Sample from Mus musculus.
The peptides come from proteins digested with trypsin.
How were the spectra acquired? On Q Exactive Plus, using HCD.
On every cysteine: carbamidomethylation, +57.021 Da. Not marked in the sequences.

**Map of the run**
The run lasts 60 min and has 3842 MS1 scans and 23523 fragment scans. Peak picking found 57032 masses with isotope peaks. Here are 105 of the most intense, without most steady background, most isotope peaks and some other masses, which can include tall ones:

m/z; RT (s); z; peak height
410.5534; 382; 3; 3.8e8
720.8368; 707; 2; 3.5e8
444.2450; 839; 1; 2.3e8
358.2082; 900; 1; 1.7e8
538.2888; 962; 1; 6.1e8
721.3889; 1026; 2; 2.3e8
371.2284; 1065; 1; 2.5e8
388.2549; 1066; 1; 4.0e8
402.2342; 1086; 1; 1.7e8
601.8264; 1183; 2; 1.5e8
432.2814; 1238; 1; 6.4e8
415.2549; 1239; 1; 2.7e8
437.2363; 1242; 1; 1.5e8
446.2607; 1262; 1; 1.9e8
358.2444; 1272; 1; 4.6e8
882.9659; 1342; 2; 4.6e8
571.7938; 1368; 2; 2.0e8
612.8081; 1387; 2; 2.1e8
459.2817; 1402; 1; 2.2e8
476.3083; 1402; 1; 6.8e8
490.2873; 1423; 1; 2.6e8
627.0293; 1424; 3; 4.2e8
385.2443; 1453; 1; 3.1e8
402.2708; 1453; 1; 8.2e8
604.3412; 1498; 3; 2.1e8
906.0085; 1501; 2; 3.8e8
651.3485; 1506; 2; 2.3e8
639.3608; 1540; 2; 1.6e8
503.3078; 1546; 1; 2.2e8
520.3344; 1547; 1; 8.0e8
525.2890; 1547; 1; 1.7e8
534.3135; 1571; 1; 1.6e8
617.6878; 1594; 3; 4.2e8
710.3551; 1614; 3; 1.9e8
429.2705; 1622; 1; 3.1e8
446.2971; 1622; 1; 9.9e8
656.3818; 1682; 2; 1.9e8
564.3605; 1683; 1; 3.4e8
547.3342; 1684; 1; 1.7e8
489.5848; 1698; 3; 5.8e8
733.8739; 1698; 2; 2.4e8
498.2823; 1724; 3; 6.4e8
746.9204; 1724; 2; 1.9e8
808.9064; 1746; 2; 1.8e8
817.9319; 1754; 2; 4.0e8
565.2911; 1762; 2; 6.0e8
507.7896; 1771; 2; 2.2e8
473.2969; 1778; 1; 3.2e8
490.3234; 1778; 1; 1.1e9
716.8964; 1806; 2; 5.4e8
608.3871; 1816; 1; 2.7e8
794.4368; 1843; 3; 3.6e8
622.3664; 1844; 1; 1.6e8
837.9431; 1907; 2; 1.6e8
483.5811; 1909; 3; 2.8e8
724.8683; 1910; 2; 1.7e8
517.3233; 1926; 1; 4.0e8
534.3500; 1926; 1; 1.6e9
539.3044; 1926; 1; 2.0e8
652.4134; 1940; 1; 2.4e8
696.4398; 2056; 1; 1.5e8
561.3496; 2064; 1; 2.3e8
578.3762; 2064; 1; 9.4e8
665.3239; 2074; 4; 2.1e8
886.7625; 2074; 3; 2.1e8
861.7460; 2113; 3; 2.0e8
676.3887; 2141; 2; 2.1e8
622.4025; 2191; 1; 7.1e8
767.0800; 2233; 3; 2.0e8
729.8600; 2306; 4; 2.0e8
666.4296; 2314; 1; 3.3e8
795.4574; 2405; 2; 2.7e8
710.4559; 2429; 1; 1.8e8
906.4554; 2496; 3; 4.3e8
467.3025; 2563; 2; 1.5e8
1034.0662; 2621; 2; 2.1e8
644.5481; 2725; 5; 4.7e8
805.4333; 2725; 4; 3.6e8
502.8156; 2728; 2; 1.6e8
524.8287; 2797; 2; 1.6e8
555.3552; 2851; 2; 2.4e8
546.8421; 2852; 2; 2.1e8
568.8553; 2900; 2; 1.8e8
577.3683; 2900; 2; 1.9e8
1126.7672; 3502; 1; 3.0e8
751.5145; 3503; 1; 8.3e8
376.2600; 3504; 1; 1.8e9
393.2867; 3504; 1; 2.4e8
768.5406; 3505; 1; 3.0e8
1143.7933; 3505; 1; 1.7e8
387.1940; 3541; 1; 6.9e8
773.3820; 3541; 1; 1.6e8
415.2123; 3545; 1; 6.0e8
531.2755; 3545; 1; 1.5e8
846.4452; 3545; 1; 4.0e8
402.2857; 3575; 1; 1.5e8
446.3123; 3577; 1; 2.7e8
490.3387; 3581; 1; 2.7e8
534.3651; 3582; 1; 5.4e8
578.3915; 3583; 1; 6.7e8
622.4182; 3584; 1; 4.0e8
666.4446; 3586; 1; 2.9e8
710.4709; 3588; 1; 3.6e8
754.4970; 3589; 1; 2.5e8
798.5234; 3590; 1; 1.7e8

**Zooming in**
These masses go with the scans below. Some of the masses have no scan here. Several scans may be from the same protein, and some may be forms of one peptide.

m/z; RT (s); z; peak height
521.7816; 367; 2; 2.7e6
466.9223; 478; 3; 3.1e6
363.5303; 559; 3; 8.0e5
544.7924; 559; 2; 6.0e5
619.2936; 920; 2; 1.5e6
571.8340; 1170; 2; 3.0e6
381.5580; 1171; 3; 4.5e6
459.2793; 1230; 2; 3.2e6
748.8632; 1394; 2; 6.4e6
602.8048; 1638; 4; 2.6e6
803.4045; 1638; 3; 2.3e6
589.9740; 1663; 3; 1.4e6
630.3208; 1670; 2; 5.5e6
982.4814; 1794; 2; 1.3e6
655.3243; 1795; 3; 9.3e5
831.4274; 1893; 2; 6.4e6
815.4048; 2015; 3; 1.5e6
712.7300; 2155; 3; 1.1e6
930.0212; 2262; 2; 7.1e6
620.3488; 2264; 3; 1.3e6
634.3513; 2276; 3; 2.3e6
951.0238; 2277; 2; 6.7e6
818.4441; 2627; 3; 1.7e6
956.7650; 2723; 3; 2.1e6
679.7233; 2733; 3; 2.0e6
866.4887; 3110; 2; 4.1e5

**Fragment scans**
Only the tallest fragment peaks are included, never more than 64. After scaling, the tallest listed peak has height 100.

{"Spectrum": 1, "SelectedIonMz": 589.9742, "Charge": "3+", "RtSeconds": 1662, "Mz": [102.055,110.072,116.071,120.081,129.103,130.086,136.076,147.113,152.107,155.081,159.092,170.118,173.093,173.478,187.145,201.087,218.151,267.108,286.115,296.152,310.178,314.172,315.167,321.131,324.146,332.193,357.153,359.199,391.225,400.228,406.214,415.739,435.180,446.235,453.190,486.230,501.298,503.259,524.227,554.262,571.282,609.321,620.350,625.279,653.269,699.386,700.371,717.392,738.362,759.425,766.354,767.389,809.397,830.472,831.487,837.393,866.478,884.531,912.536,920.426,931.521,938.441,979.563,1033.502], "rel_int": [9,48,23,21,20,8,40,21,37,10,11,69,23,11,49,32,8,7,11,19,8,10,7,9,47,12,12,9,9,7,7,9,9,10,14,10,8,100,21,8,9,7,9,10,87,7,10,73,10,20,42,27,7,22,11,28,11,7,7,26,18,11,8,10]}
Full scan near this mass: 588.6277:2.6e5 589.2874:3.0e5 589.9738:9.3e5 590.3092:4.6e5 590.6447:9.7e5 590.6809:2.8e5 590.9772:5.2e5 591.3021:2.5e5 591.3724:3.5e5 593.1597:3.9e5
Fragment matches:
102.055 → imm(E)
110.072 → imm(H)
129.103 → y(1)-H2O+
130.086 → y(1)-NH3+
147.113 → y(1)+
155.081 → int(AT-H2O)
159.092 → imm(W)
173.093 → int(AT)
201.087 → int(EA)
218.151 → y(2)+
286.115 → int(GNN)
296.152 → a(2)+
314.172 → int(AEL)
315.167 → y(3)-NH3+
324.146 → b(2)+
332.193 → y(3)+
357.153 → int(GNNA)
359.199 → y(6)++
415.739 → y(7)++
435.180 → b(3)-H2O+
446.235 → y(4)+
453.190 → b(3)+
486.230 → y(5)-NH3+
503.259 → y(5)+
524.227 → b(4)+
625.279 → a(5)+
653.269 → b(5)+
700.371 → y(6)-NH3+
717.392 → y(6)+
738.362 → a(6)+
766.354 → b(6)+
809.397 → a(7)+
830.472 → y(7)+
837.393 → b(7)+
920.426 → b(8)-H2O+
931.521 → y(8)+
938.441 → b(8)+
1033.502 → b(9)-H2O+
ID: HWEAELATLK[hydroxyisobutyryl]GNNAK - probable
Protein: Homer protein homolog 1 (Homer1, Q9Z2Y3)

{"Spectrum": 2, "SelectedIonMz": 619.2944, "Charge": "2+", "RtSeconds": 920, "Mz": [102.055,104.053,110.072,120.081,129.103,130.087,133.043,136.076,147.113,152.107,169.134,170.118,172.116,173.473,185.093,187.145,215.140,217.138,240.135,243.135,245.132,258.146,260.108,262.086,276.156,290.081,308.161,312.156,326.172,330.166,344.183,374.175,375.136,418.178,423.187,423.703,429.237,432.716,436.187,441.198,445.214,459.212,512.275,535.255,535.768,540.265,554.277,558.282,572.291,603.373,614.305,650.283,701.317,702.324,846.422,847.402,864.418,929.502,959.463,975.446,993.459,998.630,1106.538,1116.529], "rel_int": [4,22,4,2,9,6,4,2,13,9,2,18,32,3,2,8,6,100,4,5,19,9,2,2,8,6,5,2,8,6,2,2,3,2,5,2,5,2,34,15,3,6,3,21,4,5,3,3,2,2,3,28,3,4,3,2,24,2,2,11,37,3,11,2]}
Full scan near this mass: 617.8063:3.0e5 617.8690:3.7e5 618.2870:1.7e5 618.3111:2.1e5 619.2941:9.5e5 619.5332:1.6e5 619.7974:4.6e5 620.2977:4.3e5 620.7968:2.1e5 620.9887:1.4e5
Fragment matches:
102.055 → imm(E)
104.053 → imm(M)
129.103 → y(1)-H2O+
130.087 → y(1)-NH3+
133.043 → imm(C(cam))
147.113 → y(1)+
215.140 → int(LE-CO)
217.138 → a(2)+
243.135 → int(LE)
245.132 → b(2)+
258.146 → y(2)-H2O+
260.108 → int(VC)
262.086 → int(CE-CO)
276.156 → y(2)+
290.081 → int(CE)
326.172 → int(EK[hydroxyisobutyryl]-H2O)
330.166 → int(K[hydroxyisobutyryl]D)
344.183 → int(EK[hydroxyisobutyryl])
374.175 → b(3)+
375.136 → int(DVC)
418.178 → y(3)-H2O+
423.703 → y(6)-H2O++
429.237 → int(K[hydroxyisobutyryl]DV)
436.187 → y(3)+
441.198 → int(EK[hydroxyisobutyryl]D-H2O)
459.212 → int(EK[hydroxyisobutyryl]D)
535.255 → y(4)+
558.282 → int(EK[hydroxyisobutyryl]DV)
572.291 → int(LEK[hydroxyisobutyryl]D)
650.283 → y(5)+
864.418 → y(6)+
975.446 → y(7)-H2O+
993.459 → y(7)+
1106.538 → y(8)+
ID: MLEK[hydroxyisobutyryl]DVCEK - probable
Protein: Protein RUFY3 (Rufy3, Q9D394)

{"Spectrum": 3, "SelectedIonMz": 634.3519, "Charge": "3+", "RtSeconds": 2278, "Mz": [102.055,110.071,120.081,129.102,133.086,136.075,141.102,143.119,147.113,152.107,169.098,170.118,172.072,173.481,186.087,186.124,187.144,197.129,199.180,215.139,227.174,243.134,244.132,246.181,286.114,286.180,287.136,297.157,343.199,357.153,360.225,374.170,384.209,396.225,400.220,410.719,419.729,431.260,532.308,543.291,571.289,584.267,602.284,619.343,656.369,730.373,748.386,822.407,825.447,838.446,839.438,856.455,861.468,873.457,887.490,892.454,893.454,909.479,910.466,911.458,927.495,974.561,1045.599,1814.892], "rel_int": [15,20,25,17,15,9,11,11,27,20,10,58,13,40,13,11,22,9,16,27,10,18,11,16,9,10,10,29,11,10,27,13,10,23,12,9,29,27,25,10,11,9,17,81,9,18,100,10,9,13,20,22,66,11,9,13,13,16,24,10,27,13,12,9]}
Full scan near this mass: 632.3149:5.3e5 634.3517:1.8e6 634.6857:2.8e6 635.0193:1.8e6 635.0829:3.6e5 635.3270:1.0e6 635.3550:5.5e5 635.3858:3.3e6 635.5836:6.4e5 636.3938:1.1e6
Fragment matches:
102.055 → imm(E)
129.102 → y(1)-H2O+
147.113 → y(1)+
172.072 → b(2)+
186.087 → int(NA)
187.144 → int(LT-CO)
197.129 → int(LT-H2O)
199.180 → int(LL-CO)
215.139 → int(LT)
227.174 → int(LL)
243.134 → int(LE)
244.132 → int(TAA)
246.181 → y(2)+
286.114 → b(3)+
287.136 → int(TAN)
343.199 → y(3)-NH3+
357.153 → b(4)+
360.225 → y(3)+
374.170 → int(STAN)
384.209 → b(7)-H2O++
400.220 → int(NAK[hydroxyisobutyryl])
419.729 → b(8)-H2O++
431.260 → y(4)+
532.308 → y(5)+
543.291 → a(5)+
571.289 → b(5)+
619.343 → y(6)+
730.373 → y(7)-H2O+
748.386 → y(7)+
838.446 → b(8)-H2O+
839.438 → b(8)-NH3+
856.455 → b(8)+
861.468 → y(8)+
909.479 → b(9)-H2O+
910.466 → b(9)-NH3+
927.495 → b(9)+
974.561 → y(9)+
1045.599 → y(10)+
ID: GNNAK[hydroxyisobutyryl]LTAALLESTANVK - probable
Protein: Homer protein homolog 1 (Homer1, Q9Z2Y3)

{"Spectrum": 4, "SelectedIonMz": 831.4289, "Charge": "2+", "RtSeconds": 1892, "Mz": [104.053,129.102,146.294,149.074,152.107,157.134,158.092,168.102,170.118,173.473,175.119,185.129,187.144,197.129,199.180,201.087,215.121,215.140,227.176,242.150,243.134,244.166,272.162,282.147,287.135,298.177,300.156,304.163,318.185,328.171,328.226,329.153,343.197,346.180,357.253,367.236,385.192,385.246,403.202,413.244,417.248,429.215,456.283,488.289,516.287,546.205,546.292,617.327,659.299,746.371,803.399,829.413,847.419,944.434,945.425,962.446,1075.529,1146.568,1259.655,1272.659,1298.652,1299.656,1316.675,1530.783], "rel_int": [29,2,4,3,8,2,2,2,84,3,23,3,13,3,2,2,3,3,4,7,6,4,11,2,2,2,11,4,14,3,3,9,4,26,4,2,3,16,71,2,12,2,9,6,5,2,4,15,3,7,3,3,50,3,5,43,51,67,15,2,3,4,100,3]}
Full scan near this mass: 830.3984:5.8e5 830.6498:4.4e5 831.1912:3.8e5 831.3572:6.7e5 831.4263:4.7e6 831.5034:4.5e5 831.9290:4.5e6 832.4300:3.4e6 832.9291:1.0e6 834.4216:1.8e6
Fragment matches:
104.053 → imm(M)
157.134 → int(LA-CO)
158.092 → y(1)-NH3+
175.119 → y(1)+
185.129 → int(LA)
201.087 → int(EA)
215.140 → int(EL-CO)
242.150 → int(GLA)
243.134 → int(EL)
244.166 → int(K[hydroxyisobutyryl]G-CO)
272.162 → int(K[hydroxyisobutyryl]G)
287.135 → y(2)-NH3+
300.156 → int(ALD)
304.163 → y(2)+
318.185 → a(2)+
328.171 → b(2)-H2O+
329.153 → b(2)-NH3+
346.180 → b(2)+
385.192 → b(3)-H2O+
385.246 → int(K[hydroxyisobutyryl]GL)
403.202 → b(3)+
413.244 → int(LALD)
417.248 → y(3)+
456.283 → int(K[hydroxyisobutyryl]GLA)
488.289 → a(4)+
516.287 → b(4)+
546.292 → y(4)+
617.327 → y(5)+
746.371 → y(6)+
829.413 → y(7)-H2O+
847.419 → y(7)+
944.434 → y(8)-H2O+
945.425 → y(8)-NH3+
962.446 → y(8)+
1075.529 → y(9)+
1146.568 → y(10)+
1259.655 → y(11)+
1298.652 → y(12)-H2O+
1299.656 → y(12)-NH3+
1316.675 → y(12)+
ID: MK[hydroxyisobutyryl]GLALDTEAELER - probable
Protein: Synaptosomal-associated protein 47 (Snap47, Q8R570)

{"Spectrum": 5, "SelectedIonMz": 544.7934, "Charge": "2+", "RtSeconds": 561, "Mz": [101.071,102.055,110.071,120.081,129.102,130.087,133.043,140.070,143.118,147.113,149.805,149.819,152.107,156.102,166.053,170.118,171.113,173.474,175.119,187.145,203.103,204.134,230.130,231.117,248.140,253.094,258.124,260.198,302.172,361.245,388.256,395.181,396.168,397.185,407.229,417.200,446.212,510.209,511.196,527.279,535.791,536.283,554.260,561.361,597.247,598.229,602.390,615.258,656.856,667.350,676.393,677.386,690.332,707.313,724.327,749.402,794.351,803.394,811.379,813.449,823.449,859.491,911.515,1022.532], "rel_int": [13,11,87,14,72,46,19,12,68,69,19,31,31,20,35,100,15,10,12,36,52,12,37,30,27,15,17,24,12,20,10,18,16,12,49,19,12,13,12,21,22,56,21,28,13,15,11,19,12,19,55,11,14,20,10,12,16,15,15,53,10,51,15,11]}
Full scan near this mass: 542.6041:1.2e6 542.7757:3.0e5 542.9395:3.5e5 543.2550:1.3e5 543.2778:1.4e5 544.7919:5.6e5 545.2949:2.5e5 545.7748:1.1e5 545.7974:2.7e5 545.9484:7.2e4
Fragment matches:
101.071 → a(1)+
110.071 → imm(H)
120.081 → imm(F)
129.102 → y(1)-H2O+
130.087 → y(1)-NH3+
147.113 → y(1)+
248.140 → a(2)+
253.094 → int(HD)
258.124 → b(2)-H2O+
260.198 → y(2)+
302.172 → int(SK[hydroxyisobutyryl])
395.181 → b(3)-H2O+
396.168 → b(3)-NH3+
407.229 → y(6)++
417.200 → int(DSK[hydroxyisobutyryl])
510.209 → b(4)-H2O+
511.196 → b(4)-NH3+
535.791 → prec-H2O++
536.283 → prec-NH3++
554.260 → int(HDSK[hydroxyisobutyryl])
561.361 → y(4)+
597.247 → b(5)-H2O+
598.229 → b(5)-NH3+
615.258 → b(5)+
676.393 → y(5)+
811.379 → b(6)-H2O+
813.449 → y(6)+
ID: QFHDSK[hydroxyisobutyryl]IK - probable
Protein: Large ribosomal subunit protein eL20 (Rpl18a, P62717)

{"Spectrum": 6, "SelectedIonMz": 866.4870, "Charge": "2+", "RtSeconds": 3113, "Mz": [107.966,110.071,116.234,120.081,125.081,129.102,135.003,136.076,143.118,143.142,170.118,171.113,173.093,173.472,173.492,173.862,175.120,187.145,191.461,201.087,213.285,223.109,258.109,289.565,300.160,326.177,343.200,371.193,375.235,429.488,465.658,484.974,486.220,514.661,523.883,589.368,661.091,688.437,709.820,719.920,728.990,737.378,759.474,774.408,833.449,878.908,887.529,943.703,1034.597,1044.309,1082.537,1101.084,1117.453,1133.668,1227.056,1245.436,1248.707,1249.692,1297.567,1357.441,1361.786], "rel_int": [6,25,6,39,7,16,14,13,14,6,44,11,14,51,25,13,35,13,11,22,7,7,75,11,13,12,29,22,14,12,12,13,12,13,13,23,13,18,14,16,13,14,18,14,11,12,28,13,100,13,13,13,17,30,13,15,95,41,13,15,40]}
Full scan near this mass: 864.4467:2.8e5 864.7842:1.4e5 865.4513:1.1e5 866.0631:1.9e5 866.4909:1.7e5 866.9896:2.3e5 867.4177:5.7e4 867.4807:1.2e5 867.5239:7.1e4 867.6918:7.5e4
Fragment matches:
120.081 → imm(F)
143.118 → int(GL-CO)
171.113 → int(GL)
173.093 → a(2)+
175.120 → y(1)+
201.087 → b(2)+
258.109 → b(3)+
343.200 → a(4)+
371.193 → b(4)+
375.235 → y(3)+
589.368 → y(4)+
688.437 → y(5)+
759.474 → y(6)+
887.529 → y(7)+
1034.597 → y(8)+
1133.668 → y(9)+
1248.707 → y(10)+
1361.786 → y(11)+
ID: AEGLLDVFQAVK[hydroxyisobutyryl]SLR - probable
Protein: Receptor-type tyrosine-protein phosphatase epsilon (Ptpre, P49446)

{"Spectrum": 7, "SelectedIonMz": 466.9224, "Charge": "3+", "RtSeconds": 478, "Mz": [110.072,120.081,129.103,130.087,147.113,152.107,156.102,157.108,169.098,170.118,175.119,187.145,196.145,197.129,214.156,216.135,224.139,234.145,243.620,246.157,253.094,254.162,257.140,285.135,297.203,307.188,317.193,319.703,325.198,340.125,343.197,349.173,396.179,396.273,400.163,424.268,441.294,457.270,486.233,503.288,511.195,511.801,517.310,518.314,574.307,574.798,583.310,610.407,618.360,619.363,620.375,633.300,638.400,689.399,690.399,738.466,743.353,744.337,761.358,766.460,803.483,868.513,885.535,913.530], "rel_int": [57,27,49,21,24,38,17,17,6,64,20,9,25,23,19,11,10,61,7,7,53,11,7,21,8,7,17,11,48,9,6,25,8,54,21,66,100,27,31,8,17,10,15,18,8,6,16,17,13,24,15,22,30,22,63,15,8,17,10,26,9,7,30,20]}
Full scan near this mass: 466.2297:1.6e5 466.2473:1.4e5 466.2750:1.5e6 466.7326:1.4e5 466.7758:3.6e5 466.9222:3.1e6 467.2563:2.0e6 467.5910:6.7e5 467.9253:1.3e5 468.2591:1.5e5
Fragment matches:
110.072 → imm(H)
120.081 → imm(F)
129.103 → y(1)-H2O+
130.087 → y(1)-NH3+
147.113 → y(1)+
169.098 → int(PA)
216.135 → y(2)-H2O+
234.145 → y(2)+
243.620 → y(4)++
253.094 → int(HD)
254.162 → b(2)+
257.140 → int(FH-CO)
285.135 → int(FH)
297.203 → a(3)+
307.188 → b(3)-H2O+
319.703 → b(5)++
325.198 → b(3)+
340.125 → int(HDS)
343.197 → int(K[hydroxyisobutyryl]Q)
349.173 → y(3)+
396.273 → a(4)+
400.163 → int(FHD)
424.268 → b(4)+
457.270 → b(7)++
486.233 → y(4)+
574.307 → b(9)-H2O++
574.798 → b(9)-NH3++
583.310 → b(9)++
610.407 → a(5)+
633.300 → y(5)+
638.400 → b(5)+
738.466 → a(6)+
743.353 → y(6)-H2O+
744.337 → y(6)-NH3+
761.358 → y(6)+
766.460 → b(6)+
885.535 → a(7)+
913.530 → b(7)+
ID: RPAVK[hydroxyisobutyryl]QFHDSK - probable
Protein: Large ribosomal subunit protein eL20 (Rpl18a, P62717)

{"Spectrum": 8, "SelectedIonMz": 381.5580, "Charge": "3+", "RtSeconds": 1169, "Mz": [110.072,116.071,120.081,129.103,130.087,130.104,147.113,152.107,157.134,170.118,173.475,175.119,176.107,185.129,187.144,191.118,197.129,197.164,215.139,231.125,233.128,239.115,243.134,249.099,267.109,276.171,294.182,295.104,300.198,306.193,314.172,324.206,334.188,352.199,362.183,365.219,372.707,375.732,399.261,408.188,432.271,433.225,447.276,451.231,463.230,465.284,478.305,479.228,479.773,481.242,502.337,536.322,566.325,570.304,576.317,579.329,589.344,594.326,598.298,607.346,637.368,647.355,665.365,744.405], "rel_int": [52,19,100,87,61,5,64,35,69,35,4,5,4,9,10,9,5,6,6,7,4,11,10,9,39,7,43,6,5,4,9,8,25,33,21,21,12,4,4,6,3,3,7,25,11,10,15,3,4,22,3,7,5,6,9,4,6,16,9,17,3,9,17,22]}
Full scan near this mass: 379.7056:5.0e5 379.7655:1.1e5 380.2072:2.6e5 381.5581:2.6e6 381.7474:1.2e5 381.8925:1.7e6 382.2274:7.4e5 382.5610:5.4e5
Fragment matches:
110.072 → imm(H)
120.081 → imm(F)
129.103 → y(1)-H2O+
130.087 → y(1)-NH3+
147.113 → y(1)+
157.134 → a(2)+
185.129 → b(2)+
215.139 → int(EL-CO)
239.115 → int(HE-CO)
243.134 → int(EL)
249.099 → int(HE-H2O)
267.109 → int(HE)
276.171 → y(2)-H2O+
294.182 → y(2)+
314.172 → int(ELA)
324.206 → int(K[hydroxyisobutyryl]H-CO)
352.199 → int(K[hydroxyisobutyryl]H)
365.219 → y(3)+
372.707 → y(6)++
399.261 → b(3)+
451.231 → int(HELA)
463.230 → int(K[hydroxyisobutyryl]HE-H2O)
465.284 → int(LK[hydroxyisobutyryl]H)
478.305 → y(4)+
479.773 → y(7)++
481.242 → int(K[hydroxyisobutyryl]HE)
536.322 → b(4)+
594.326 → int(LK[hydroxyisobutyryl]HE)
607.346 → y(5)+
637.368 → a(5)+
647.355 → b(5)-H2O+
665.365 → b(5)+
744.405 → y(6)+
ID: ALK[hydroxyisobutyryl]HELAFK - probable
Protein: Protein RUFY3 (Rufy3, Q9D394)

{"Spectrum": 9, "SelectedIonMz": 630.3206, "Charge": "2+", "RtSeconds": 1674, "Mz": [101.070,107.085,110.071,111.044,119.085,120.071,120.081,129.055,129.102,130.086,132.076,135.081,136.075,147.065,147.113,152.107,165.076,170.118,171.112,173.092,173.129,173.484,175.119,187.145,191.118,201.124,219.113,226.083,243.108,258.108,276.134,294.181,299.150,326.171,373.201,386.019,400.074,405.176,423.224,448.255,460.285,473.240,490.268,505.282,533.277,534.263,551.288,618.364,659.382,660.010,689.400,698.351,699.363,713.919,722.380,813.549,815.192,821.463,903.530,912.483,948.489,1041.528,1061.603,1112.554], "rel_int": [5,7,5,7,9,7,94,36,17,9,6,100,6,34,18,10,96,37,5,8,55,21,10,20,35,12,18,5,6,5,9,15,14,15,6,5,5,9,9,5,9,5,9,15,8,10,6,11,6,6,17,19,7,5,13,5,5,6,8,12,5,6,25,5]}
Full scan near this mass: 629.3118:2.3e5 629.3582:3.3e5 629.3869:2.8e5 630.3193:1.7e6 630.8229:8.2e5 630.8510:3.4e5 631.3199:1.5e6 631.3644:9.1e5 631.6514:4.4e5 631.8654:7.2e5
Fragment matches:
101.070 → imm(Q)
120.081 → imm(F)
129.102 → y(1)-H2O+
130.086 → y(1)-NH3+
147.113 → y(1)+
191.118 → a(2)+
219.113 → b(2)+
294.181 → y(2)+
405.176 → int(FQE)
423.224 → y(3)+
490.268 → int(K[hydroxyisobutyryl]FQ)
533.277 → y(4)-H2O+
551.288 → y(4)+
698.351 → y(5)+
912.483 → y(6)+
1041.528 → y(7)+
1112.554 → y(8)+
ID: FAEK[hydroxyisobutyryl]FQEFK - probable
Protein: Homer protein homolog 1 (Homer1, Q9Z2Y3)

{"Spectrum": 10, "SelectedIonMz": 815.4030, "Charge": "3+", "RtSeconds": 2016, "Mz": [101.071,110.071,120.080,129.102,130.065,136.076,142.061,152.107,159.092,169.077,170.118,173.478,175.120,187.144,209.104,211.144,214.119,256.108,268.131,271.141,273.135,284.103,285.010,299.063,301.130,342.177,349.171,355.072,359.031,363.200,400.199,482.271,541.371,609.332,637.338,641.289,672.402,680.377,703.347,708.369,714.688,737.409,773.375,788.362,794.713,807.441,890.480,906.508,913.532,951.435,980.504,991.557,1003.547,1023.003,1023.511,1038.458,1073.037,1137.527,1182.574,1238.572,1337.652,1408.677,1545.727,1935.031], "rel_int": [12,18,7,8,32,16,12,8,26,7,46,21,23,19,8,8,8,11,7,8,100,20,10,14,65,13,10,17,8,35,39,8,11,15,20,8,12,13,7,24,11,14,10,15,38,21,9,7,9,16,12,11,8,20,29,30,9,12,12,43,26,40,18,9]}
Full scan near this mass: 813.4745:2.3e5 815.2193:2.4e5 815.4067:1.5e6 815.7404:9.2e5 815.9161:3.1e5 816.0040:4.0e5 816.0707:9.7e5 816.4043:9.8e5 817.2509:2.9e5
Fragment matches:
110.071 → imm(H)
120.080 → imm(F)
136.076 → imm(Y)
159.092 → imm(W)
175.120 → y(1)+
209.104 → int(HA)
273.135 → a(2)+
284.103 → b(2)-NH3+
301.130 → b(2)+
363.200 → y(3)+
400.199 → b(3)+
641.289 → y(5)+
708.369 → int(PTSK[hydroxyisobutyryl]HA)
773.375 → y(13)++
788.362 → y(6)+
951.435 → y(7)+
1023.003 → y(17)++
1023.511 → y(17)++ iso1
1038.458 → y(8)+
1137.527 → y(9)+
1238.572 → y(10)+
1337.652 → y(11)+
1408.677 → y(12)+
1545.727 → y(13)+
ID: NWVPTSK[hydroxyisobutyryl]HAVTVSYFYDSTR - probable
Protein: Homer protein homolog 1 (Homer1, Q9Z2Y3)

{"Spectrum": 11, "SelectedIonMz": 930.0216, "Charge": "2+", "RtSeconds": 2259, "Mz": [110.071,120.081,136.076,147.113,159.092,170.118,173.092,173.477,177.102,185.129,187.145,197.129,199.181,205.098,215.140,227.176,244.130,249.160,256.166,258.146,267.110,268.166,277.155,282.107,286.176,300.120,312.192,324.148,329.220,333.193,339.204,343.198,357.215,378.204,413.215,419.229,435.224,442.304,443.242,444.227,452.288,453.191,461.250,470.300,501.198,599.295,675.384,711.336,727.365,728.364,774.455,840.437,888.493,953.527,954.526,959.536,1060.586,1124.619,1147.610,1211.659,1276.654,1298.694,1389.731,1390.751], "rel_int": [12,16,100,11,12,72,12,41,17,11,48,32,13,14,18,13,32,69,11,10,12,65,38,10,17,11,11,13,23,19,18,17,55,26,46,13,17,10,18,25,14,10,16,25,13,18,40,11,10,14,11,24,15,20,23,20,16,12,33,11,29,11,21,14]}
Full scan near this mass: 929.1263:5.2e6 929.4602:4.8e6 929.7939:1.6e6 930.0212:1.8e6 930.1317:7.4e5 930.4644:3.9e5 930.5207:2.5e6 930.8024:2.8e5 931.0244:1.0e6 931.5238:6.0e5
Fragment matches:
147.113 → y(1)+
159.092 → imm(W)
187.145 → a(2)+
197.129 → b(2)-H2O+
215.140 → b(2)+
244.130 → int(TAA)
256.166 → int(AAL)
268.166 → b(3)-H2O+
286.176 → b(3)+
329.220 → a(4)+
333.193 → y(2)+
339.204 → b(4)-H2O+
357.215 → b(4)+
442.304 → a(5)+
443.242 → y(3)-H2O+
444.227 → y(3)-NH3+
452.288 → b(5)-H2O+
461.250 → y(3)+
470.300 → b(5)+
675.384 → y(4)+
774.455 → y(5)+
888.493 → y(6)+
953.527 → b(10)-H2O+
954.526 → b(10)-H2O+ iso1
959.536 → y(7)+
1060.586 → y(8)+
1147.610 → y(9)+
1276.654 → y(10)+
1389.731 → y(11)+
ID: LTAALLESTANVK[hydroxyisobutyryl]QWK - probable
Protein: Homer protein homolog 1 (Homer1, Q9Z2Y3)

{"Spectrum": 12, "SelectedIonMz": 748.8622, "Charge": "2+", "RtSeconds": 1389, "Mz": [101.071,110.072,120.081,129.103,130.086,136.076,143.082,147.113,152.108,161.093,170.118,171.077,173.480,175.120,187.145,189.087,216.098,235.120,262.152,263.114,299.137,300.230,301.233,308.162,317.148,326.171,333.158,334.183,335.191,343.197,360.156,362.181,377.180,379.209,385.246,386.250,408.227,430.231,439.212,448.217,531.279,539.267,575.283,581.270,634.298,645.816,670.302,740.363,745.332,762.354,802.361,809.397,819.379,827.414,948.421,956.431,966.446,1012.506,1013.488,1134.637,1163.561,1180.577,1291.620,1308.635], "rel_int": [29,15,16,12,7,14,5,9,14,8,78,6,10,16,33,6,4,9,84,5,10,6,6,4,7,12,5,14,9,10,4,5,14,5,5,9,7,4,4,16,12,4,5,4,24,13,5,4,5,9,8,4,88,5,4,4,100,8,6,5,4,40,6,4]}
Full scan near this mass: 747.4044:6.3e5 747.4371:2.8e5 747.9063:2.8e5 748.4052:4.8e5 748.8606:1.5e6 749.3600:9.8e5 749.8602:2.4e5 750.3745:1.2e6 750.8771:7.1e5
Fragment matches:
101.071 → imm(Q)
120.081 → imm(F)
161.093 → a(2)+
171.077 → b(2)-H2O+
175.120 → y(1)+
189.087 → b(2)+
216.098 → int(SQ)
262.152 → y(2)+
299.137 → b(3)-H2O+
317.148 → b(3)+
333.158 → int(FGQ)
343.197 → int(QK[hydroxyisobutyryl])
360.156 → y(3)-NH3+
377.180 → y(3)+
430.231 → int(SQK[hydroxyisobutyryl])
448.217 → y(4)+
531.279 → b(4)+
634.298 → y(5)+
645.816 → y(10)-H2O++
745.332 → y(6)-NH3+
762.354 → y(6)+
819.379 → y(7)+
966.446 → y(8)+
1163.561 → y(9)-NH3+
1180.577 → y(9)+
1291.620 → y(10)-NH3+
1308.635 → y(10)+
ID: TSQK[hydroxyisobutyryl]FGQWADSR - probable
Protein: Homer protein homolog 1 (Homer1, Q9Z2Y3) (or a close relative)

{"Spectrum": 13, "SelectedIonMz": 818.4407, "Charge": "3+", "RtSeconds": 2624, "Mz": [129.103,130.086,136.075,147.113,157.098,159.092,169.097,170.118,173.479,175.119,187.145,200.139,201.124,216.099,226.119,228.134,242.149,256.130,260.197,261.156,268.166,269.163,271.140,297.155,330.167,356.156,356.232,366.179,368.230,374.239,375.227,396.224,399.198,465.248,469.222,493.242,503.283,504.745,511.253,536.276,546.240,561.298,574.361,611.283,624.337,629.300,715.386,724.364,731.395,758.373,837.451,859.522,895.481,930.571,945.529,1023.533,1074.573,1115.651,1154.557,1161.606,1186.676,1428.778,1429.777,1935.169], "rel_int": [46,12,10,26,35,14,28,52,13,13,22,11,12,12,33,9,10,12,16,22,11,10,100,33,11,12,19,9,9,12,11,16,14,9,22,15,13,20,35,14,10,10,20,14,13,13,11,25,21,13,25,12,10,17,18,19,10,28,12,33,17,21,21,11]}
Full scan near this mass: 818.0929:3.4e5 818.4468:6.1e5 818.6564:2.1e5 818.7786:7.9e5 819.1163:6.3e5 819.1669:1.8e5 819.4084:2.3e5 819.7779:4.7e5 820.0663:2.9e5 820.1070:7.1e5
Fragment matches:
129.103 → y(1)-H2O+
130.086 → y(1)-NH3+
147.113 → y(1)+
216.099 → b(2)+
261.156 → y(2)+
356.156 → b(4)-H2O+
356.232 → y(3)-H2O+
374.239 → y(3)+
574.361 → y(5)+
611.283 → b(7)-H2O+
629.300 → b(7)+
859.522 → y(7)+
930.571 → y(8)+
1115.651 → y(10)+
1154.557 → b(14)+
1186.676 → y(11)+
ID: QSSAPASPAASAAGLAGQAAK[hydroxyisobutyryl]SLLNK - uncertain
Protein: Calcium/calmodulin-dependent protein kinase II gamma (Camk2g, A0A286YCW8), if the peptide is right

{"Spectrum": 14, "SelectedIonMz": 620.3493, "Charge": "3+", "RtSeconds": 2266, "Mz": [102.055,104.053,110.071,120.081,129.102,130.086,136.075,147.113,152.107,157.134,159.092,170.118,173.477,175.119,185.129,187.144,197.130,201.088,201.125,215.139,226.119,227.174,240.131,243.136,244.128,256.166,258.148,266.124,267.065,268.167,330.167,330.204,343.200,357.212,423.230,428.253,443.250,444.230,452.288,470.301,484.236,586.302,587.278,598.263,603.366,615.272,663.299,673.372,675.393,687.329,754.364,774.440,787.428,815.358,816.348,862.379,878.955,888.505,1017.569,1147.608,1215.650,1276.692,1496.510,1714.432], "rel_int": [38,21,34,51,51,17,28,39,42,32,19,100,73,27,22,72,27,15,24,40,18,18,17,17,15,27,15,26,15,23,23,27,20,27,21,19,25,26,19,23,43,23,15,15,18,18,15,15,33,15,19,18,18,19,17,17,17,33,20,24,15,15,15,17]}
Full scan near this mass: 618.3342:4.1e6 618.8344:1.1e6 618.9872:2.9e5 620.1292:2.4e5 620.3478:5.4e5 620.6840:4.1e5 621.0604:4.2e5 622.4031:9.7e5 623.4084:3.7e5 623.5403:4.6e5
Same neutral mass as scan 11, at another charge and at about the same time. Shared peaks include that scan's b(2)+, b(4)+, b(5)+, y(1)+, y(4)+, y(5)+, y(6)+ and y(9)+.
Fragment matches:
102.055 → imm(E)
129.102 → y(1)-H2O+
130.086 → y(1)-NH3+
147.113 → y(1)+
159.092 → imm(W)
187.144 → a(2)+
197.130 → b(2)-H2O+
215.139 → b(2)+
226.119 → int(TAA-H2O)
244.128 → int(TAA)
256.166 → int(AAL)
268.167 → b(3)-H2O+
330.167 → int(LES)
357.212 → b(4)+
428.253 → int(NVK[hydroxyisobutyryl])
443.250 → int(LLES)
444.230 → y(3)-NH3+
452.288 → b(5)-H2O+
470.301 → b(5)+
675.393 → y(4)+
774.440 → y(5)+
787.428 → y(13)++
888.505 → y(6)+
1147.608 → y(9)+
ID: LTAALLESTANVK[hydroxyisobutyryl]QWK - probable
Protein: Homer protein homolog 1 (Homer1, Q9Z2Y3)

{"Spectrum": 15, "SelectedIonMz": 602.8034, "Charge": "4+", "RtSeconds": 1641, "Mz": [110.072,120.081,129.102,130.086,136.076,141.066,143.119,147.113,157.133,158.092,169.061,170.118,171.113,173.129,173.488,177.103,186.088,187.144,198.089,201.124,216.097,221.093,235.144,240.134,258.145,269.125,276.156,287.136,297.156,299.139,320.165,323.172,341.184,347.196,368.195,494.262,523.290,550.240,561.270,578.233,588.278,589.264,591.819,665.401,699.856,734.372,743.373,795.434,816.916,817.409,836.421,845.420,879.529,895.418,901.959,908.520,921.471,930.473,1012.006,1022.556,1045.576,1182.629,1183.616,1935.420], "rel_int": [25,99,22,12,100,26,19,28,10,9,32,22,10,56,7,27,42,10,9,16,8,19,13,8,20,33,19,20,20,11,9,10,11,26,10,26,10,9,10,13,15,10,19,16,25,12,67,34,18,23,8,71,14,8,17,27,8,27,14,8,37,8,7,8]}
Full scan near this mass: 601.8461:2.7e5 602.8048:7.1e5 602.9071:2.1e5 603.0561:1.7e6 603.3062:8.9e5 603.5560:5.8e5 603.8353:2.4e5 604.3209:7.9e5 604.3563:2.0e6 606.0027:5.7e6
Fragment matches:
110.072 → imm(H)
120.081 → imm(F)
129.102 → y(1)-H2O+
130.086 → y(1)-NH3+
136.076 → imm(Y)
143.119 → int(GL-CO)
147.113 → y(1)+
158.092 → a(2)+
169.061 → b(2)-NH3+
171.113 → int(GL)
173.129 → int(TV-CO)
186.088 → b(2)+
198.089 → int(NT-H2O)
201.124 → int(TV)
216.097 → int(NT)
221.093 → int(YG)
258.145 → y(2)-H2O+
269.125 → b(3)-H2O+
276.156 → y(2)+
287.136 → b(3)+
347.196 → y(3)+
368.195 → b(4)-H2O+
494.262 → y(4)+
523.290 → y(8)++
588.278 → b(6)-H2O+
589.264 → b(6)-NH3+
591.819 → y(9)++
699.856 → y(11)++
734.372 → y(12)-H2O++
743.373 → y(12)++
795.434 → y(6)+
816.916 → y(13)++
836.421 → y(14)-H2O++
845.420 → y(14)++
901.959 → y(15)++
908.520 → y(7)+
921.471 → y(16)-H2O++
930.473 → y(16)++
1012.006 → y(17)++
1045.576 → y(8)+
1182.629 → y(9)+
ID: ANTVYGLGFSSEHHLSK[hydroxyisobutyryl]FAEK - probable
Protein: Homer protein homolog 1 (Homer1, Q9Z2Y3)

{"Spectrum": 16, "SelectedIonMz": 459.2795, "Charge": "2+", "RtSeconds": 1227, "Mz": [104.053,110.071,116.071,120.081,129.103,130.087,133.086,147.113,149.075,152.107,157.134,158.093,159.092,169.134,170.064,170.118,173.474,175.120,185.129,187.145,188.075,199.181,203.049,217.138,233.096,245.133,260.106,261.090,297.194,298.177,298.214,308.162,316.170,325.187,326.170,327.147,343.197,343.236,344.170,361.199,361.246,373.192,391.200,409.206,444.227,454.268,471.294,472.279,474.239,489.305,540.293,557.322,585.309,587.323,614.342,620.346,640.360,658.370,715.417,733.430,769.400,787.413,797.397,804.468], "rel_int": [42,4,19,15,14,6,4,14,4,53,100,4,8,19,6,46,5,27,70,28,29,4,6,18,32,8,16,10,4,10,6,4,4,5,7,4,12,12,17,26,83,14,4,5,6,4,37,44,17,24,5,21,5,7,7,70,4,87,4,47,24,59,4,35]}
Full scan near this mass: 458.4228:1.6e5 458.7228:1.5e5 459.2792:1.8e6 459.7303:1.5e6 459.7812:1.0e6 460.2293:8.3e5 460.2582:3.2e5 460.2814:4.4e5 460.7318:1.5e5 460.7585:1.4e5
Fragment matches:
104.053 → imm(M)
129.103 → y(1)-H2O+
130.087 → y(1)-NH3+
147.113 → y(1)+
157.134 → a(2)+
185.129 → b(2)+
217.138 → int(LM-CO)
245.133 → int(LM)
260.106 → int(MQ)
298.214 → b(3)+
316.170 → int(ALM)
343.197 → int(QK[hydroxyisobutyryl])
343.236 → y(2)-H2O+
361.246 → y(2)+
373.192 → int(LMQ)
444.227 → int(ALMQ)
471.294 → y(3)-H2O+
472.279 → y(3)-NH3+
474.239 → int(MQK[hydroxyisobutyryl])
489.305 → y(3)+
540.293 → b(5)-NH3+
587.323 → int(LMQK[hydroxyisobutyryl])
620.346 → y(4)+
733.430 → y(5)+
804.468 → y(6)+
ID: LALMQK[hydroxyisobutyryl]K - probable
Protein: Protein RUFY3 (Rufy3, Q9D394) (or a close relative)

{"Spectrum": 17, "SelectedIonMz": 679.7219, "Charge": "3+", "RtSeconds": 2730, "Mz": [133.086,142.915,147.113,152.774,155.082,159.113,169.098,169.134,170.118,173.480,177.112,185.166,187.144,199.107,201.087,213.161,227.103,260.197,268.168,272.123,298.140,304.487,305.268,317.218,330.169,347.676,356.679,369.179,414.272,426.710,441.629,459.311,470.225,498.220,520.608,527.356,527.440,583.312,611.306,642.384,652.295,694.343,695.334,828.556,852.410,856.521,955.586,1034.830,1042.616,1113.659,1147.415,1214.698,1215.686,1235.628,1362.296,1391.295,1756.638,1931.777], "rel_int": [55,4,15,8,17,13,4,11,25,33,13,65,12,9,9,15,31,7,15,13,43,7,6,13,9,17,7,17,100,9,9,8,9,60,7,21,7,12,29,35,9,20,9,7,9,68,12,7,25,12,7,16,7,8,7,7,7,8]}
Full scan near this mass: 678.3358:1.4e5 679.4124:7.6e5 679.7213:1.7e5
Fragment matches:
147.113 → y(1)+
159.113 → y(3)++
185.166 → a(2)+
213.161 → b(2)+
260.197 → y(2)+
268.168 → int(LPG)
272.123 → int(EAA)
298.140 → int(PEA)
317.218 → y(3)+
369.179 → int(PEAA)
414.272 → y(4)+
498.220 → int(PEAAE)
527.356 → y(5)+
611.306 → int(PEAAEI)
642.384 → y(6)+
856.521 → y(7)+
955.586 → y(8)+
1042.616 → y(9)+
1113.659 → y(10)+
1214.698 → y(11)+
ID: LVPEAAEITASVK[hydroxyisobutyryl]DLPGLK - probable
Protein: Protein RUFY3 (Rufy3, Q9D394)

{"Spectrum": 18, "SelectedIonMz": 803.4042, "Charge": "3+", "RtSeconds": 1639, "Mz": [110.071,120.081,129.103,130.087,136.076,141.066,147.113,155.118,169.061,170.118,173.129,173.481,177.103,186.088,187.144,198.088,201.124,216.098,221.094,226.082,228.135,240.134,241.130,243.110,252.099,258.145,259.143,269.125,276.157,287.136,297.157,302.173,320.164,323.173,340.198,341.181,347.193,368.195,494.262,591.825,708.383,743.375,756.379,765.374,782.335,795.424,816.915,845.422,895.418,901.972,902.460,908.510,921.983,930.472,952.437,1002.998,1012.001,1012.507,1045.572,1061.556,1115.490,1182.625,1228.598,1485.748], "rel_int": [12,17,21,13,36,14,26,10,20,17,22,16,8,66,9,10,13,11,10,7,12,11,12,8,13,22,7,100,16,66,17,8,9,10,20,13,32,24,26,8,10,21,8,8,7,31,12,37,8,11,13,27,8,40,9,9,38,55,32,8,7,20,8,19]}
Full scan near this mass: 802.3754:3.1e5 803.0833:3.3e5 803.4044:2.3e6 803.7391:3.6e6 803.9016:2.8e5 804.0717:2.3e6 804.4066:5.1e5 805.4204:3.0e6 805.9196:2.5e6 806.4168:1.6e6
The same neutral mass as scan 15, in a different charge state and at about the same time. Shared peaks include that scan's y(9)+, y(9)++, y(12)++, y(13)++, y(14)++, y(15)++, y(16)++ and y(17)++.
Fragment matches:
110.071 → imm(H)
120.081 → imm(F)
129.103 → y(1)-H2O+
130.087 → y(1)-NH3+
136.076 → imm(Y)
147.113 → y(1)+
169.061 → b(2)-NH3+
173.129 → int(TV-CO)
186.088 → b(2)+
198.088 → int(NT-H2O)
201.124 → int(TV)
216.098 → int(NT)
221.094 → int(YG)
228.135 → int(GLG)
258.145 → y(2)-H2O+
259.143 → a(3)+
269.125 → b(3)-H2O+
276.157 → y(2)+
287.136 → b(3)+
302.173 → int(SK[hydroxyisobutyryl])
320.164 → int(VYG)
347.193 → y(3)+
368.195 → b(4)-H2O+
494.262 → y(4)+
591.825 → y(9)++
743.375 → y(12)++
795.424 → y(6)+
816.915 → y(13)++
845.422 → y(14)++
901.972 → y(15)++
908.510 → y(7)+
930.472 → y(16)++
1002.998 → y(17)-H2O++
1012.001 → y(17)++
1012.507 → y(17)++ iso1
1045.572 → y(8)+
1182.625 → y(9)+
1485.748 → y(12)+
ID: ANTVYGLGFSSEHHLSK[hydroxyisobutyryl]FAEK - probable
Protein: Homer protein homolog 1 (Homer1, Q9Z2Y3)

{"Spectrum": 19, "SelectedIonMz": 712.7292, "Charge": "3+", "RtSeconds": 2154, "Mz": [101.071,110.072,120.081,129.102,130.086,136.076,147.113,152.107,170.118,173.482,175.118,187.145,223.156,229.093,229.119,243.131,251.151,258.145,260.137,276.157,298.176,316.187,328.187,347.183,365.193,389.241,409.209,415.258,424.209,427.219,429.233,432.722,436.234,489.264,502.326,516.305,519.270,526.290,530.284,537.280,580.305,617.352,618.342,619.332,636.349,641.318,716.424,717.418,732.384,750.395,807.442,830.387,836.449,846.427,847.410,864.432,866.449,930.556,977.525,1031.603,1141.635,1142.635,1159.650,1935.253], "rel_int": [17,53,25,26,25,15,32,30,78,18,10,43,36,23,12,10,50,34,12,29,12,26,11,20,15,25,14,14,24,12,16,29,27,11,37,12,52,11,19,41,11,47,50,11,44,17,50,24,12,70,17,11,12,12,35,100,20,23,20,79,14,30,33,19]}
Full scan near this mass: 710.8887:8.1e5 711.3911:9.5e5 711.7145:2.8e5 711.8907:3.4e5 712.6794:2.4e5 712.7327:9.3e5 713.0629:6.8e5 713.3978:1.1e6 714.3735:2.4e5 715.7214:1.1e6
Fragment matches:
101.071 → imm(Q)
110.072 → imm(H)
129.102 → y(1)-H2O+
130.086 → y(1)-NH3+
147.113 → y(1)+
223.156 → a(2)+
229.093 → int(NN)
229.119 → int(DL)
251.151 → b(2)+
258.145 → y(2)-H2O+
260.137 → b(5)-H2O++
276.157 → y(2)+
298.176 → int(TK[hydroxyisobutyryl]-H2O)
316.187 → int(TK[hydroxyisobutyryl])
328.187 → int(VDL)
347.183 → b(3)-H2O+
365.193 → b(3)+
389.241 → y(3)+
415.258 → int(TK[hydroxyisobutyryl]V)
424.209 → b(8)-NH3++
432.722 → b(8)++
436.234 → b(4)+
489.264 → b(9)++
502.326 → y(4)+
516.305 → y(8)++
519.270 → b(5)-H2O+
530.284 → int(TK[hydroxyisobutyryl]VD)
537.280 → b(5)+
617.352 → y(5)+
618.342 → b(6)-H2O+
636.349 → b(6)+
716.424 → y(6)+
732.384 → b(7)-H2O+
750.395 → b(7)+
846.427 → b(8)-H2O+
847.410 → b(8)-NH3+
864.432 → b(8)+
930.556 → y(7)+
977.525 → b(9)+
1031.603 → y(8)+
1142.635 → y(9)-NH3+
1159.650 → y(9)+
ID: HLNATVNNLQTK[hydroxyisobutyryl]VDLLEK - probable
Protein: Protein RUFY3 (Rufy3, Q9D394)

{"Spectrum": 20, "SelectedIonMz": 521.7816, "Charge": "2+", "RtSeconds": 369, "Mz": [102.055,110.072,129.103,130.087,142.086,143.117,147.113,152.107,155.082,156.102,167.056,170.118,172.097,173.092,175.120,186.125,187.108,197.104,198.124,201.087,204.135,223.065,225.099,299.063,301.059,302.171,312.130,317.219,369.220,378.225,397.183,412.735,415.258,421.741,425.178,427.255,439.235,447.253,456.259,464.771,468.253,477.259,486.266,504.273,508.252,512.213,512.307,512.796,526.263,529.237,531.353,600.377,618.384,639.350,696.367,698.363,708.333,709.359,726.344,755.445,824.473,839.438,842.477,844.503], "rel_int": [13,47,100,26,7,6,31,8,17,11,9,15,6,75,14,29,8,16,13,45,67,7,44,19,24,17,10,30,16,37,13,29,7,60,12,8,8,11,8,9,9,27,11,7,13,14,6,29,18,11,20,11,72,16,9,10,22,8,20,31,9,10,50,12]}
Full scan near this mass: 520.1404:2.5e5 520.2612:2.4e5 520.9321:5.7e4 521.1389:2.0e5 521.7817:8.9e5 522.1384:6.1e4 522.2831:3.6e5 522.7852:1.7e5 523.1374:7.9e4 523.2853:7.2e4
Fragment matches:
102.055 → imm(E)
110.072 → imm(H)
129.103 → y(1)-H2O+
130.087 → y(1)-NH3+
147.113 → y(1)+
173.092 → a(2)+
186.125 → y(2)-H2O+
187.108 → y(2)-NH3+
197.104 → int(SH-CO)
201.087 → b(2)+
204.135 → y(2)+
225.099 → int(SH)
302.171 → int(SK[hydroxyisobutyryl])
312.130 → int(SHS)
317.219 → y(3)+
369.220 → y(6)-H2O++
378.225 → y(6)++
397.183 → a(4)+
412.735 → y(7)-H2O++
415.258 → int(SK[hydroxyisobutyryl]L)
421.741 → y(7)++
425.178 → b(4)+
439.235 → int(HSK[hydroxyisobutyryl])
477.259 → y(8)-H2O++
486.266 → y(8)++
512.213 → b(5)+
526.263 → int(SHSK[hydroxyisobutyryl])
531.353 → y(4)+
600.377 → y(5)-H2O+
618.384 → y(5)+
708.333 → b(6)-H2O+
726.344 → b(6)+
755.445 → y(6)+
824.473 → y(7)-H2O+
842.477 → y(7)+
ID: AESHSK[hydroxyisobutyryl]LGK - probable
Protein: Synaptosomal-associated protein 47 (Snap47, Q8R570)

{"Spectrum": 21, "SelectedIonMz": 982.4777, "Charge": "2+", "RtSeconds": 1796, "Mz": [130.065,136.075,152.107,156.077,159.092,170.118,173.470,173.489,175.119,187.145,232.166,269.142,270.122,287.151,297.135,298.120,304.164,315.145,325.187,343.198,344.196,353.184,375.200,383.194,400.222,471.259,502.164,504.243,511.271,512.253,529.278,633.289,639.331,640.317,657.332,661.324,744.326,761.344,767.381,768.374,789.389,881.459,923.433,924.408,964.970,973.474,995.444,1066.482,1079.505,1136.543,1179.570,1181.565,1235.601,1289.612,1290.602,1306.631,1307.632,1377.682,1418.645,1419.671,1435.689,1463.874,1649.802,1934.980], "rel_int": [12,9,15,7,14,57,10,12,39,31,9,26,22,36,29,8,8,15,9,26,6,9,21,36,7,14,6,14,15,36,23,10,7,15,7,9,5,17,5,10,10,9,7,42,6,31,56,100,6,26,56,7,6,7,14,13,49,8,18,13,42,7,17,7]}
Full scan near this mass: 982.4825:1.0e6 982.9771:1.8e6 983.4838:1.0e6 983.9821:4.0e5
Fragment matches:
136.075 → imm(Y)
159.092 → imm(W)
175.119 → y(1)+
287.151 → a(2)+
297.135 → b(2)-H2O+
298.120 → b(2)-NH3+
304.164 → y(2)+
315.145 → b(2)+
343.198 → int(K[hydroxyisobutyryl]Q)
375.200 → y(3)+
471.259 → int(K[hydroxyisobutyryl]QQ)
504.243 → y(4)+
511.271 → b(3)-H2O+
512.253 → b(3)-NH3+
529.278 → b(3)+
633.289 → y(5)+
639.331 → b(4)-H2O+
640.317 → b(4)-NH3+
657.332 → b(4)+
744.326 → y(6)-NH3+
761.344 → y(6)+
767.381 → b(5)-H2O+
768.374 → b(5)-NH3+
881.459 → b(6)-NH3+
924.408 → y(7)+
973.474 → prec-H2O++
995.444 → y(8)+
1066.482 → y(9)+
1179.570 → y(10)+
1289.612 → y(11)-H2O+
1290.602 → y(11)-NH3+
1307.632 → y(11)+
1418.645 → y(12)-NH3+
1435.689 → y(12)+
1649.802 → y(13)+
ID: QWK[hydroxyisobutyryl]QQLAAYQEEAER - probable
Protein: Homer protein homolog 1 (Homer1, Q9Z2Y3)

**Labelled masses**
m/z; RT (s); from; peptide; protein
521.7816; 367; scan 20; AESHSK[hydroxyisobutyryl]LGK; Snap47
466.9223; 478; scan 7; RPAVK[hydroxyisobutyryl]QFHDSK; Rpl18a
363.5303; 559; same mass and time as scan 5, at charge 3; QFHDSK[hydroxyisobutyryl]IK; Rpl18a
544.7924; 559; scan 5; QFHDSK[hydroxyisobutyryl]IK; Rpl18a
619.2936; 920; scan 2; MLEK[hydroxyisobutyryl]DVCEK; Rufy3
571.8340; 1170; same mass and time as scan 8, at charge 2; ALK[hydroxyisobutyryl]HELAFK; Rufy3
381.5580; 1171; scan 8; ALK[hydroxyisobutyryl]HELAFK; Rufy3
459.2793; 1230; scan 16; LALMQK[hydroxyisobutyryl]K; Rufy3 (or a close relative)
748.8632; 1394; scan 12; TSQK[hydroxyisobutyryl]FGQWADSR; Homer1 (or a close relative)
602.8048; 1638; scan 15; ANTVYGLGFSSEHHLSK[hydroxyisobutyryl]FAEK; Homer1
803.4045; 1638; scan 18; ANTVYGLGFSSEHHLSK[hydroxyisobutyryl]FAEK; Homer1
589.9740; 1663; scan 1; HWEAELATLK[hydroxyisobutyryl]GNNAK; Homer1
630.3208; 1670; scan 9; FAEK[hydroxyisobutyryl]FQEFK; Homer1
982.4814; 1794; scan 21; QWK[hydroxyisobutyryl]QQLAAYQEEAER; Homer1
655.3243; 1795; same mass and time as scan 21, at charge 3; QWK[hydroxyisobutyryl]QQLAAYQEEAER; Homer1
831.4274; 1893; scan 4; MK[hydroxyisobutyryl]GLALDTEAELER; Snap47
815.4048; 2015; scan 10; NWVPTSK[hydroxyisobutyryl]HAVTVSYFYDSTR; Homer1
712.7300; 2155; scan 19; HLNATVNNLQTK[hydroxyisobutyryl]VDLLEK; Rufy3
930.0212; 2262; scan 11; LTAALLESTANVK[hydroxyisobutyryl]QWK; Homer1
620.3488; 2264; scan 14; LTAALLESTANVK[hydroxyisobutyryl]QWK; Homer1
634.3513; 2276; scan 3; GNNAK[hydroxyisobutyryl]LTAALLESTANVK; Homer1
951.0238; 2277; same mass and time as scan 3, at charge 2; GNNAK[hydroxyisobutyryl]LTAALLESTANVK; Homer1
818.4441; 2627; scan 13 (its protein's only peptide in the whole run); QSSAPASPAASAAGLAGQAAK[hydroxyisobutyryl]SLLNK (only a guess); Camk2g, if the peptide is right (rests on one peptide)
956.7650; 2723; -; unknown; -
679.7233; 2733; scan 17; LVPEAAEITASVK[hydroxyisobutyryl]DLPGLK; Rufy3
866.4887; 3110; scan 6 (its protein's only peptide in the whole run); AEGLLDVFQAVK[hydroxyisobutyryl]SLR; Ptpre (rests on one peptide)

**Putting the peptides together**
- Scans 1, 3, 9, 10, 11, 12, 14, 15, 18 and 21: 8 peptides of Homer protein homolog 1 (Homer1, Q9Z2Y3). These scans cover residues 23-42, 70-107 and 194-236 of its 366 residues. 1 of the peptides could also come from a close relative.
- Scans 2, 8, 16, 17 and 19: 5 peptides of Protein RUFY3 (Rufy3, Q9D394). These scans cover residues 139-157, 169-175, 273-290, 379-387 and 403-411 of its 469 residues. 1 of the peptides could also come from a close relative.
- Scans 4 and 20: 2 peptides of Synaptosomal-associated protein 47 (Snap47, Q8R570). These scans cover residues 220-228 and 370-383 of its 413 residues.
- Scans 5 and 7: 2 peptides of Large ribosomal subunit protein eL20 (Rpl18a, P62717). These scans cover residues 139-151 of its 176 residues.